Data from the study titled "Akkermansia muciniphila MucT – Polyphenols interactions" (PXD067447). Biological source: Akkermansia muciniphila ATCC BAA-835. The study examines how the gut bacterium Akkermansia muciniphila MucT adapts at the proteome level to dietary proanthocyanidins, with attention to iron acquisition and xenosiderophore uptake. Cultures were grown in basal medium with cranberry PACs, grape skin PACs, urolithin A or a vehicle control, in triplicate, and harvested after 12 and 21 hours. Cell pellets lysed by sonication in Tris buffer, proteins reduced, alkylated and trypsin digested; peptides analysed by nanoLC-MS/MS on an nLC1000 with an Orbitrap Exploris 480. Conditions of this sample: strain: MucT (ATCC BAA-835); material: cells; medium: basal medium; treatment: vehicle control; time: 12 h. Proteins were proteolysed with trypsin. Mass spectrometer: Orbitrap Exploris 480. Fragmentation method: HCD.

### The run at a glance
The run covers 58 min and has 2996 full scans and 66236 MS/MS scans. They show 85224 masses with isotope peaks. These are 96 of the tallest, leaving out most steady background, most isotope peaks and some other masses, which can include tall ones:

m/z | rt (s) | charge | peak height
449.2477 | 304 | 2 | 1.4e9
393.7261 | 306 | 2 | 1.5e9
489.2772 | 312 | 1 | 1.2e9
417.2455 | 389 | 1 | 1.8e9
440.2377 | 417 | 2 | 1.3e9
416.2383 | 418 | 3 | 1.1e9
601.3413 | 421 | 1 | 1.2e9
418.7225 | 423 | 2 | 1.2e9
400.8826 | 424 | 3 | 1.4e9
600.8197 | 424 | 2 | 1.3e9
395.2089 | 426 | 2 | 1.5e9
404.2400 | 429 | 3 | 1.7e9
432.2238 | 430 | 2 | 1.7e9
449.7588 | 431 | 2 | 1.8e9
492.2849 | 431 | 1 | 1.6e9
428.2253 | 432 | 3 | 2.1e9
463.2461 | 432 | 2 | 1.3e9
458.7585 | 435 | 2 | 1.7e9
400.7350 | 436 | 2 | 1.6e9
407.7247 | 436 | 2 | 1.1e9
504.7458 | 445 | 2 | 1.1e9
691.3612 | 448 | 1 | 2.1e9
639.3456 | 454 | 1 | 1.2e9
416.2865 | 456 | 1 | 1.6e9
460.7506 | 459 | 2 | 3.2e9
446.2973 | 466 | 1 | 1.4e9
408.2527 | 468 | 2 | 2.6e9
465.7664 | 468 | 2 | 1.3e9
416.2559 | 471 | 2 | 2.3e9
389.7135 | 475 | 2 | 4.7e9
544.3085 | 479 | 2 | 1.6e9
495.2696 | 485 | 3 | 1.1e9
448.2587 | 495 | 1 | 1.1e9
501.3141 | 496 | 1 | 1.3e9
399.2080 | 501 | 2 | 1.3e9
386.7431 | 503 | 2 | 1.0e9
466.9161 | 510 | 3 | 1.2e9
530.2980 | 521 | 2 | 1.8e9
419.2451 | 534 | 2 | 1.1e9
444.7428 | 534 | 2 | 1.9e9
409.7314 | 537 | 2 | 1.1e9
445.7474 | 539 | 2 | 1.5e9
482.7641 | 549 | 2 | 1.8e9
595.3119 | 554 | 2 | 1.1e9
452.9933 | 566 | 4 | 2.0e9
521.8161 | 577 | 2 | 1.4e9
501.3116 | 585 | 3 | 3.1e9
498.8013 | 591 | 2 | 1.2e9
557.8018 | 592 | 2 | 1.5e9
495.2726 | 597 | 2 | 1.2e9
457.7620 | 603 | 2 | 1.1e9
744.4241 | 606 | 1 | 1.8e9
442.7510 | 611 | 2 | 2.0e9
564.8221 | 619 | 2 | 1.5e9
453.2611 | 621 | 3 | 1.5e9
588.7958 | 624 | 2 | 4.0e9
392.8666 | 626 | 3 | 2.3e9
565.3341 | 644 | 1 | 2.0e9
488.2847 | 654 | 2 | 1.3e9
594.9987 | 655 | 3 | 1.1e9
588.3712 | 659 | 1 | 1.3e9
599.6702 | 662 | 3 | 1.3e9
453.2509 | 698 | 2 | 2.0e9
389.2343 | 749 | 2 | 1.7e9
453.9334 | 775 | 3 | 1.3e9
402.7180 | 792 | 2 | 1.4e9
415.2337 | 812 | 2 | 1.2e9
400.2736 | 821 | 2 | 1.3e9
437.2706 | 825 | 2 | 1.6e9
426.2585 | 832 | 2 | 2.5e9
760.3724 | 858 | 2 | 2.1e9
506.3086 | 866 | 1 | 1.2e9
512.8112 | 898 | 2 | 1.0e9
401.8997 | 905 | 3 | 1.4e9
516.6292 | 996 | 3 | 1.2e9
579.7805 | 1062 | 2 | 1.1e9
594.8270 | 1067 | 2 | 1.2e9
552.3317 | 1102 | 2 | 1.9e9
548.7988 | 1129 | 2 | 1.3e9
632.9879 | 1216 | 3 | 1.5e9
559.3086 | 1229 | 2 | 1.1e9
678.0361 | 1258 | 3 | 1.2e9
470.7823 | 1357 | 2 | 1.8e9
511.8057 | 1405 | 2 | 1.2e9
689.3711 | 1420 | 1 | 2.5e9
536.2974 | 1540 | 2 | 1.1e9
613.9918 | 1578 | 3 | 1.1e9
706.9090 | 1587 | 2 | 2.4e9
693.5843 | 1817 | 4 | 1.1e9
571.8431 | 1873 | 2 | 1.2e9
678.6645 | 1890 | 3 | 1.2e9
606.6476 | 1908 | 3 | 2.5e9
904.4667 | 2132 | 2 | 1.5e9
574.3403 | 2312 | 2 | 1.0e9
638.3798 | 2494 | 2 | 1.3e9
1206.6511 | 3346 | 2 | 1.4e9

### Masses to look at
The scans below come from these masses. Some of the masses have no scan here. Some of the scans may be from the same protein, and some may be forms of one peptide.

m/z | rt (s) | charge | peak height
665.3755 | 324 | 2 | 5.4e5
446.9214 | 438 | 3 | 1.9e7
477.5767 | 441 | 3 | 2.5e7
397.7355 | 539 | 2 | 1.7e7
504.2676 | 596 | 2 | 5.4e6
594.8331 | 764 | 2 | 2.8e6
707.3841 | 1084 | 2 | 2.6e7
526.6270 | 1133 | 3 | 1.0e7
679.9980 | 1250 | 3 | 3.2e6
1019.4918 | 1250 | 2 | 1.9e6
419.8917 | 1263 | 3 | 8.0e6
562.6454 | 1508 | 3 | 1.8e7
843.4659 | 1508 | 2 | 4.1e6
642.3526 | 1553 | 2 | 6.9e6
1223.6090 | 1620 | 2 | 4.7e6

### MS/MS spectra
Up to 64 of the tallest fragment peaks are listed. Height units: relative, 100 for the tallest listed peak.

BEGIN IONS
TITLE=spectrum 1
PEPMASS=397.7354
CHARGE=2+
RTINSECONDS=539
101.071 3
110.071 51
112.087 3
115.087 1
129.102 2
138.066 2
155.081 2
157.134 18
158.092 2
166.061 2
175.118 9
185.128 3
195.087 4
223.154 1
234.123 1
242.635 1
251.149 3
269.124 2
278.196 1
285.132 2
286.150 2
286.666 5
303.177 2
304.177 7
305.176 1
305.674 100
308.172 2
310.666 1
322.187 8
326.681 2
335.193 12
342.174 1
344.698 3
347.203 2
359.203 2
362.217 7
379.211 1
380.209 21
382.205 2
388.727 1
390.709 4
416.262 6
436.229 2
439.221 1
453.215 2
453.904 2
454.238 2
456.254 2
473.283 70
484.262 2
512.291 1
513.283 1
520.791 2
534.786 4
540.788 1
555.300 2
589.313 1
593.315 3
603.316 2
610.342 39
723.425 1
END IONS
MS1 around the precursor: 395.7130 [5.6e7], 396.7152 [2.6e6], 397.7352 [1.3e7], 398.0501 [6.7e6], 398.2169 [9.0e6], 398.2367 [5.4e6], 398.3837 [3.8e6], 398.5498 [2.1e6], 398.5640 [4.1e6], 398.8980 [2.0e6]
What it could be:
1. ALHGLQR [very high]
Annotated peaks: 305.674 [y5^2] | 473.283 [y4] | 110.071 [H immonium] | 610.342 [y5] | 157.134 [a2] | 175.118 [y1] | 322.187 [b3] | 362.217 [y6^2] | 304.177 [b3-18] | 416.262 [y3] | 195.087 [internal HG] | 251.149 [internal LH] | 101.071 [Q immonium] | 185.128 [b2] | 112.087 [R-17 immonium] | 593.315 [y5-17] | 456.254 [y4-17] | 286.150 [y2-17] | 303.177 [y2] | 308.172 [internal LHG] | 436.229 [internal HGLQ] | 158.092 [y1-17] | 379.211 [b4] | 388.727 [parent-18^2] | 723.425 [y6] | 223.154 [internal LH-28]

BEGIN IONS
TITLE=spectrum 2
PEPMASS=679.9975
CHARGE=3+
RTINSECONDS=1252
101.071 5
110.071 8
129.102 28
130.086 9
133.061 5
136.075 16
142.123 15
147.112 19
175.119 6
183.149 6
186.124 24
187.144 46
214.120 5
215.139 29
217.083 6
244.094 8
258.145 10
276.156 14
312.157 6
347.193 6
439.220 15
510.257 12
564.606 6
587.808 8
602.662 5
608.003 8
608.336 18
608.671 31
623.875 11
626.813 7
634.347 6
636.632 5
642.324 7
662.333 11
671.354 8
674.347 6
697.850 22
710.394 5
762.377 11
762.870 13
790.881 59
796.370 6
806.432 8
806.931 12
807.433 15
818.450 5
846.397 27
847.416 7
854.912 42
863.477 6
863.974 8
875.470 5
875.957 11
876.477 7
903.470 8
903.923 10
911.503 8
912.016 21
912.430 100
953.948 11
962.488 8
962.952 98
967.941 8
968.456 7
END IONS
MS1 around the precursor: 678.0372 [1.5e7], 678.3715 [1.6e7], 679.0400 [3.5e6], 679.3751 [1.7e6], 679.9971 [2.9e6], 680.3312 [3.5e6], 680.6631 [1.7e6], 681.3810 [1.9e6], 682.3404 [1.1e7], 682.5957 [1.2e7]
What it could be:
1. ITDQGEAALRDQTEAYEK [very high]
Annotated peaks: 912.430 [y16^2] | 962.952 [y17^2] | 790.881 [y14^2] | 187.144 [a2] | 854.912 [y15^2] | 215.139 [b2] | 129.102 [y1-18] | 846.397 [y15-17^2] | 697.850 [y12^2] | 147.112 [y1] | 136.075 [Y immonium] | 439.220 [y3] | 276.156 [y2] | 510.257 [y4] | 762.377 [y13^2] | 662.333 [y11^2] | 953.948 [y17-18^2] | 258.145 [y2-18] | 130.086 [y1-17] | 244.094 [internal DQ] | 626.813 [y10^2] | 312.157 [b3-18] | 217.083 [internal TD] | 101.071 [Q immonium]

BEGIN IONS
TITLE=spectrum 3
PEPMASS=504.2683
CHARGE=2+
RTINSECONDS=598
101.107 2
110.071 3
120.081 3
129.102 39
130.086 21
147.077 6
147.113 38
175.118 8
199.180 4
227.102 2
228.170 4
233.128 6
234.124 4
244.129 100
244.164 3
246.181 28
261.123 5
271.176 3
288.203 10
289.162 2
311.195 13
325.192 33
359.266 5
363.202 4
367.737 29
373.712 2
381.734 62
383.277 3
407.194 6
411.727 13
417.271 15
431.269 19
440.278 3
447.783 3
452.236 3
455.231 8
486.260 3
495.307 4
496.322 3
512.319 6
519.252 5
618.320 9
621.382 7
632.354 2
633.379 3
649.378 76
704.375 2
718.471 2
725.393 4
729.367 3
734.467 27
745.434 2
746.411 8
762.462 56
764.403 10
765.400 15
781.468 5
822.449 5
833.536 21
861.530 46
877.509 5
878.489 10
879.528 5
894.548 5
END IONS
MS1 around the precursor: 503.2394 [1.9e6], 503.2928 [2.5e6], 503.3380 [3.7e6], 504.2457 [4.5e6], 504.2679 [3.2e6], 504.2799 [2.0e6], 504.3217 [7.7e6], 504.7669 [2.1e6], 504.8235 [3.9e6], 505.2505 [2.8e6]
What it could be:
1. NFKVTENR [moderate]
Annotated peaks: 618.320 [y5] | 175.118 [y1] | 746.411 [y6] | 519.252 [y4] | 234.124 [a2] | 120.081 [F immonium] | 373.712 [y6^2] | 101.107 [K immonium] | 289.162 [y2]

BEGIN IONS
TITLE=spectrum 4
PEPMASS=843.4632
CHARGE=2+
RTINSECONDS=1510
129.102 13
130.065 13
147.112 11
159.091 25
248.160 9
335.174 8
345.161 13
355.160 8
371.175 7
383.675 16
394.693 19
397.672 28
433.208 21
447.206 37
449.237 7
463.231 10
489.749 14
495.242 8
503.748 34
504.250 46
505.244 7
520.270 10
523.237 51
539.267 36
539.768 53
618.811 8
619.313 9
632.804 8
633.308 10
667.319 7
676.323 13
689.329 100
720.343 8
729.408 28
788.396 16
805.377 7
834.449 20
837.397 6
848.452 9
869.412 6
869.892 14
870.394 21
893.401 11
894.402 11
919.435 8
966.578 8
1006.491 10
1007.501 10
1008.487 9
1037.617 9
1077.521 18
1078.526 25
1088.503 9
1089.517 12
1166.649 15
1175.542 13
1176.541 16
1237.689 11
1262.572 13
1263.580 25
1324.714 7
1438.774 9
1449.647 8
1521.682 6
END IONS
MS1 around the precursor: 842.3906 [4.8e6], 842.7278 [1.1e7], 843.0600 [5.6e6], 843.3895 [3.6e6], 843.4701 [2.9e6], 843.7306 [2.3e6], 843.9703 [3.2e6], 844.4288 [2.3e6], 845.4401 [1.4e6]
What it could be:
1. LDINRIQLAEASNTK [high]
Annotated peaks: 729.408 [y13^2] | 834.449 [parent-18^2] | 1166.649 [b10] | 129.102 [y1-18] | 1237.689 [b11] | 147.112 [y1] | 520.270 [y5] | 1438.774 [b13] | 248.160 [y2] | 1037.617 [b9] | 966.578 [b8] | 720.343 [y7] | 449.237 [y4] | 1324.714 [b12]

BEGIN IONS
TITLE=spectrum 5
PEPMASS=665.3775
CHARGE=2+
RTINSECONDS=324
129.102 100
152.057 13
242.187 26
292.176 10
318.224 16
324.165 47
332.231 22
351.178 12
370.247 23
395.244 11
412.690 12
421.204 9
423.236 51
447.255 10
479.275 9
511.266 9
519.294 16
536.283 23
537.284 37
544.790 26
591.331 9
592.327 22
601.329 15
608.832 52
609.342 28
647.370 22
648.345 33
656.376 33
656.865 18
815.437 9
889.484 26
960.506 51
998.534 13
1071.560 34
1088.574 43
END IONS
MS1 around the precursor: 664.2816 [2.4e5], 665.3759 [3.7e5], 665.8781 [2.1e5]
What it could be:
1. IKQAGQEKDGKK [very high]
Annotated peaks: 129.102 [y1-18] | 608.832 [y11^2] | 960.506 [y9] | 1088.574 [y10] | 1071.560 [y10-17] | 656.376 [parent-18^2] | 609.342 [b6-17] | 242.187 [b2] | 544.790 [y10^2] | 889.484 [y8] | 536.283 [y10-17^2] | 370.247 [b3] | 592.327 [b11^2] | 332.231 [y3] | 656.865 [parent-17^2] | 998.534 [b9] | 447.255 [y4] | 815.437 [y7-17]

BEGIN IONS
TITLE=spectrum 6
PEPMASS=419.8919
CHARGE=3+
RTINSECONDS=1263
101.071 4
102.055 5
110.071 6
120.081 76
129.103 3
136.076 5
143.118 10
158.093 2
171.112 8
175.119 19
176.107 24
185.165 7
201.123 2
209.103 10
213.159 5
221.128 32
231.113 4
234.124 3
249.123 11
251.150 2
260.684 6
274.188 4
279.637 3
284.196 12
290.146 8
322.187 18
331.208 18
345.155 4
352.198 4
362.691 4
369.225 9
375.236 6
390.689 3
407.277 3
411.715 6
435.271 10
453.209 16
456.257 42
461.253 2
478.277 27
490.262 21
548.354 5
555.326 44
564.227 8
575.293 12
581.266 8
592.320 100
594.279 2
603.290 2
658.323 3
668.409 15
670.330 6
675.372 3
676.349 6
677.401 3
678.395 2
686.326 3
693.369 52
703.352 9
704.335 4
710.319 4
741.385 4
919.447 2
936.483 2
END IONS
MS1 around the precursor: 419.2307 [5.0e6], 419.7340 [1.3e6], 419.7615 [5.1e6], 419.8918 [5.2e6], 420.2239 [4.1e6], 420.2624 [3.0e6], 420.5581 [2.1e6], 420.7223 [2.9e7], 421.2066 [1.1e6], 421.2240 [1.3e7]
What it could be:
1. IAHLLEQYDR [high]
Annotated peaks: 175.119 [y1] | 322.187 [b3] | 453.209 [y3] | 435.271 [b4] | 290.146 [y2] | 581.266 [y4] | 110.071 [H immonium] | 102.055 [E immonium] | 136.076 [Y immonium] | 548.354 [b5] | 101.071 [Q immonium] | 407.277 [a4] | 677.401 [b6] | 919.447 [y7-17] | 158.093 [y1-17] | 936.483 [y7]
Probable second peptide in the scan: GLIVSPPR [z=2] - 171.112 [b2] | 284.196 [b3] | 369.225 [y3] | 456.257 [y4] | 555.326 [y5] | 668.409 [y6]

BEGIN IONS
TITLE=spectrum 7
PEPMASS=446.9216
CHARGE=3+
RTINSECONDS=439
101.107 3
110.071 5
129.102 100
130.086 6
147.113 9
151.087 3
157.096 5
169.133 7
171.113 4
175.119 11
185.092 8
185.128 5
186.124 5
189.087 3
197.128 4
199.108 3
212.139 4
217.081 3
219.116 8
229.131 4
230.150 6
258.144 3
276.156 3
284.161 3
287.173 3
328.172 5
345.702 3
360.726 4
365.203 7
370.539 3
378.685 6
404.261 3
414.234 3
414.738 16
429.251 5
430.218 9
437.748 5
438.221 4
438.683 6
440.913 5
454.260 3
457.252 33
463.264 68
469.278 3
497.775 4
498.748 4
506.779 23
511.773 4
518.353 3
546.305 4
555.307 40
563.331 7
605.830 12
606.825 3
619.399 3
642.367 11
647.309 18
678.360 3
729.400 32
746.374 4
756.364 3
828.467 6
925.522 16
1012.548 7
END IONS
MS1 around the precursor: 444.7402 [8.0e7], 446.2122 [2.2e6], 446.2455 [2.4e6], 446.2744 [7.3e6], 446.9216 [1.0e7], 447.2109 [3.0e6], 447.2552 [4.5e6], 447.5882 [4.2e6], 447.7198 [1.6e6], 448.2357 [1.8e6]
What it could be:
1. KTPSPVSGKPNAR [very high]
Annotated peaks: 463.264 [y9^2] | 555.307 [y11^2] | 457.252 [y4] | 729.400 [y7] | 506.779 [y10^2] | 414.738 [y8^2] | 925.522 [y9] | 605.830 [y12^2] | 642.367 [y6] | 175.119 [y1] | 185.092 [internal PS] | 1012.548 [y10] | 169.133 [internal PV-28] | 365.203 [y7^2] | 230.150 [b2] | 828.467 [y8] | 186.124 [internal GK] | 157.096 [internal PS-28] | 440.913 [parent-18^3] | 212.139 [b2-18] | 229.131 [y4^2] | 197.128 [internal PV] | 546.305 [y11-18^2] | 497.775 [y10-18^2] | 284.161 [internal SPV] | 101.107 [a1] | 370.539 [y11^3] | 469.278 [internal PVSGK] | 454.260 [y9-18^2] | 414.234 [b4] | 199.108 [b4-17^2]

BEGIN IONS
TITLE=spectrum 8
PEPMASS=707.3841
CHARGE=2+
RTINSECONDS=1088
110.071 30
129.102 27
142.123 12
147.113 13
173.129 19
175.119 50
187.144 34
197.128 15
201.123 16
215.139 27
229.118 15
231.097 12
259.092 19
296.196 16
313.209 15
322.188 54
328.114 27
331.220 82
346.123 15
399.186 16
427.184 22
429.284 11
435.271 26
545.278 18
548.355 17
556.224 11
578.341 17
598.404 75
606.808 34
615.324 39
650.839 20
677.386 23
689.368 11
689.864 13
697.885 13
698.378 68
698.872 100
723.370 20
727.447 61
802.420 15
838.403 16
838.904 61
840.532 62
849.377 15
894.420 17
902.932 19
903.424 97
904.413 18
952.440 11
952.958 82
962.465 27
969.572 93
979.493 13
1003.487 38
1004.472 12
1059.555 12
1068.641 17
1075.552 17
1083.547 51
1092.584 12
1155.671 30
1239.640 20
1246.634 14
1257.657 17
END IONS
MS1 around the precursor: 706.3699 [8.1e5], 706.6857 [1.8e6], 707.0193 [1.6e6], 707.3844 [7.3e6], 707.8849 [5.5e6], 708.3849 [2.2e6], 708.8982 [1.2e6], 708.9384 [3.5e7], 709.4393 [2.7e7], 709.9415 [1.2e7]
Relative to scan 6, the neutral mass is about 156.10 Da heavier. Shared peaks include that scan's b3, b4, b5 and y1. Moved by the same mass: that scan's y7 to 1092.584 (y8 here).
What it could be:
1. IAHLLEQYDRR [very high]
Annotated peaks: 698.872 [parent-17^2] | 331.220 [y2] | 698.378 [parent-18^2] | 322.188 [b3] | 1083.547 [b9] | 175.119 [y1] | 615.324 [y9^2] | 606.808 [y9-17^2] | 110.071 [H immonium] | 962.465 [y7-17] | 435.271 [b4] | 650.839 [y10^2] | 1239.640 [b10] | 548.355 [b5] | 1075.552 [y8-17] | 849.377 [y6-17] | 313.209 [y2-18] | 979.493 [y7] | 1092.584 [y8]

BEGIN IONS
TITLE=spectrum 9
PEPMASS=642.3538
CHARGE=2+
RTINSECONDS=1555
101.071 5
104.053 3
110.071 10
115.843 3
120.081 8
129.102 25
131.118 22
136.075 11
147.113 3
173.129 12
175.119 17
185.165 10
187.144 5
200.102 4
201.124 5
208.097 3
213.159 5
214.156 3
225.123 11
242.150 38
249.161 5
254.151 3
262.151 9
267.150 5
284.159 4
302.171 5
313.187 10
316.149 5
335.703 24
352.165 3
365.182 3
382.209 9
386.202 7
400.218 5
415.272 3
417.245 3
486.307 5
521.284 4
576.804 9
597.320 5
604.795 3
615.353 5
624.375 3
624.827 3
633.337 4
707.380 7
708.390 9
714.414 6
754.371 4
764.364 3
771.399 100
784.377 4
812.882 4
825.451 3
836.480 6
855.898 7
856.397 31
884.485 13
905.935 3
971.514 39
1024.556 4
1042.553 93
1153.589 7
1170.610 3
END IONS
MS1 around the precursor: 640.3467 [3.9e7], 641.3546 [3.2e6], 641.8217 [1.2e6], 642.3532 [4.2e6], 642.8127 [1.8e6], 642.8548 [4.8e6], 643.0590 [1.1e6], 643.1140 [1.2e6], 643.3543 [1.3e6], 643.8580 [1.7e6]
What it could be:
1. LQASLPQELER [very high]
Annotated peaks: 771.399 [y6] | 1042.553 [y9] | 971.514 [y8] | 242.150 [b2] | 175.119 [y1] | 884.485 [y7] | 173.129 [internal SL-28] | 225.123 [b2-17] | 313.187 [b3] | 382.209 [b4-18] | 576.804 [y10-18^2] | 386.202 [y6^2] | 1153.589 [y10-17] | 400.218 [b4] | 101.071 [Q immonium] | 201.124 [internal SL] | 754.371 [y6-17] | 200.102 [internal QA] | 417.245 [y3] | 214.156 [a2] | 1170.610 [y10]

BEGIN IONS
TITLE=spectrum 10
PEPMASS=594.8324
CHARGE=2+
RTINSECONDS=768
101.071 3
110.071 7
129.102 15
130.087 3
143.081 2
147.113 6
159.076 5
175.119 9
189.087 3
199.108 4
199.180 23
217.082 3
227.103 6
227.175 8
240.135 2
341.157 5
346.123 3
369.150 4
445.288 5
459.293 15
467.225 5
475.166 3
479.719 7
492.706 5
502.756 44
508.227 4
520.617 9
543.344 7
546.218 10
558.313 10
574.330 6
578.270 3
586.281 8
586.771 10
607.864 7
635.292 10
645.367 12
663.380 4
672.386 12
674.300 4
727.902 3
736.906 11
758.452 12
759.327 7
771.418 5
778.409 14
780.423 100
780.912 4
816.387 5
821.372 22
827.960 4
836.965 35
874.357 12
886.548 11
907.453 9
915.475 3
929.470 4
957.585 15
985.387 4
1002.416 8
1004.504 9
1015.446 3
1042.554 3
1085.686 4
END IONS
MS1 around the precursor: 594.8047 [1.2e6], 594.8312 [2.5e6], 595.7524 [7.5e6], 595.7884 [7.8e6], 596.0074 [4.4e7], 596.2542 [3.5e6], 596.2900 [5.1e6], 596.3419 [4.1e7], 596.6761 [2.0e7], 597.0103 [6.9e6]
What it could be:
1. VTENRTDLLK [very low]
Annotated peaks: 129.102 [y1-18] | 147.113 [y1] | 816.387 [b7] | 929.470 [b8] | 130.087 [y1-17] | 1042.554 [b9]
Probable second peptide in the scan: STQDYEYER [z=2] - 175.119 [y1] | 189.087 [b2] | 467.225 [y3] | 759.327 [y5] | 874.357 [y6] | 1002.416 [y7]

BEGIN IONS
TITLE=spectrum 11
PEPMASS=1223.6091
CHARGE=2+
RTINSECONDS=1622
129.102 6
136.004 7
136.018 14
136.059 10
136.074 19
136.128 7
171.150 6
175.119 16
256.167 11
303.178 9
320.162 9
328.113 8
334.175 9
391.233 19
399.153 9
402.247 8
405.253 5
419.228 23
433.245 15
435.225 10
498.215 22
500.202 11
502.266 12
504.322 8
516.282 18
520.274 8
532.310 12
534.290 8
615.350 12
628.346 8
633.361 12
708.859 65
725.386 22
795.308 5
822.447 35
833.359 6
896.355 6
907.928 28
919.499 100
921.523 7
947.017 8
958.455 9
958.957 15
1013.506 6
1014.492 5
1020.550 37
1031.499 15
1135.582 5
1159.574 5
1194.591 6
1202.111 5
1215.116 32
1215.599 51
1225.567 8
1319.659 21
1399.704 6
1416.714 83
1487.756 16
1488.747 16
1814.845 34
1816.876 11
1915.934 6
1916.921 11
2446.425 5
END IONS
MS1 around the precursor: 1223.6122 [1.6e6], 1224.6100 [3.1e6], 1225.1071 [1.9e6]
What it could be: unassigned
A peptide near this m/z would explain some peaks: VVGYITPDDAPPSDTPPPPEVQR [z=2] - 175.119 [y1] | 256.167 [b3] | 303.178 [y2] | 402.247 [y3] | 419.228 [b4] | 532.310 [b5] | 628.346 [y5] | 633.361 [b6] | 822.447 [y7] | 919.499 [y8] | 1020.550 [y9] | 1031.499 [b10] | 1319.659 [y12] | 1416.714 [y13] | 1487.756 [y14] | 1814.845 [y17] | 1916.921 [b19]

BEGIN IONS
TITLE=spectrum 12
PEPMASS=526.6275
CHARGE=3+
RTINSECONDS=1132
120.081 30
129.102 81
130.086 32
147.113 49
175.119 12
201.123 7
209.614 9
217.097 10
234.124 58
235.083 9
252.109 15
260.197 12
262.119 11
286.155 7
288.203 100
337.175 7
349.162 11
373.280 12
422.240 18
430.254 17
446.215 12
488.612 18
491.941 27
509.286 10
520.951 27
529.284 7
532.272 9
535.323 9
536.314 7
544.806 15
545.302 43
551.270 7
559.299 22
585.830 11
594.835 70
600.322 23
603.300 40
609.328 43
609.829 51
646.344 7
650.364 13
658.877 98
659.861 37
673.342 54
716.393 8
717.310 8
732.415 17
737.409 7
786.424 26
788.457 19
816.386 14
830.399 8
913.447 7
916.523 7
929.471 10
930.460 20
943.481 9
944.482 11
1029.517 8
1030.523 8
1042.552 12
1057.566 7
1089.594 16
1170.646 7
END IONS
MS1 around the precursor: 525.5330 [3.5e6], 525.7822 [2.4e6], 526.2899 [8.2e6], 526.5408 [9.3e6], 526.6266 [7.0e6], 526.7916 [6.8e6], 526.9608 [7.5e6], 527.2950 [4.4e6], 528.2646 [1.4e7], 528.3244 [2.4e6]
What it could be:
1. NFKVTENRTDLLK [very high]
Annotated peaks: 658.877 [y11^2] | 129.102 [y1-18] | 594.835 [y10^2] | 234.124 [a2] | 147.113 [y1] | 545.302 [y9^2] | 603.300 [b10^2] | 130.086 [y1-17] | 120.081 [F immonium] | 520.951 [parent-17^3] | 488.612 [y12^3] | 430.254 [y7^2] | 732.415 [y12^2] | 1089.594 [y9] | 816.386 [b7-17] | 650.364 [y11-17^2] | 373.280 [y3] | 260.197 [y2] | 262.119 [b2] | 585.830 [y10-18^2] | 716.393 [b12^2] | 201.123 [internal VT] | 1170.646 [y10-18]
Probable second peptide in the scan: NHPPLNLVEATQKKEDIR [z=4] - 175.119 [y1] | 252.109 [b2] | 288.203 [y2] | 349.162 [b3] | 446.215 [b4] | 532.272 [y4] | 559.299 [b5] | 673.342 [b6] | 786.424 [b7] | 916.523 [y7]

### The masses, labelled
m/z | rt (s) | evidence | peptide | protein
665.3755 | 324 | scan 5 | IKQAGQEKDGKK | Uncharacterized protein (B2UQL6)
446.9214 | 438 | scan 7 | KTPSPVSGKPNAR | Uncharacterized protein (B2UQL6)
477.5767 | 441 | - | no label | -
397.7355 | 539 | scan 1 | ALHGLQR | Uncharacterized protein (B2UQL6)
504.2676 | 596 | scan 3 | NFKVTENR (uncertain) | Uncharacterized protein (B2UQL6), if the peptide is right
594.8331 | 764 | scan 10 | VTENRTDLLK (only a guess) | Uncharacterized protein (B2UQL6), if the peptide is right
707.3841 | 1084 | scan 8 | IAHLLEQYDRR | Uncharacterized protein (B2UQL6)
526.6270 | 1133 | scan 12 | NFKVTENRTDLLK | Uncharacterized protein (B2UQL6)
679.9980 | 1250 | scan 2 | ITDQGEAALRDQTEAYEK | Uncharacterized protein (B2UQL6)
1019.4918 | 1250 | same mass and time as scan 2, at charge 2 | ITDQGEAALRDQTEAYEK | Uncharacterized protein (B2UQL6)
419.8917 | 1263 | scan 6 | IAHLLEQYDR | Uncharacterized protein (B2UQL6)
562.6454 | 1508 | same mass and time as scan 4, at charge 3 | LDINRIQLAEASNTK | Uncharacterized protein (B2UQL6)
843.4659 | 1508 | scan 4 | LDINRIQLAEASNTK | Uncharacterized protein (B2UQL6)
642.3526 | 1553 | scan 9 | LQASLPQELER | Uncharacterized protein (B2UQL6)
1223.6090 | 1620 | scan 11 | no label | -

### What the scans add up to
- Scans 1, 2, 4, 5, 6, 7, 8, 9 and 12: 9 peptides of Uncharacterized protein (Amuc_0919, B2UQL6). These scans cover residues 82-105, 111-121, 157-171, 174-215 and 289-295 of its 338 residues. Scans 3 and 10 may belong here too.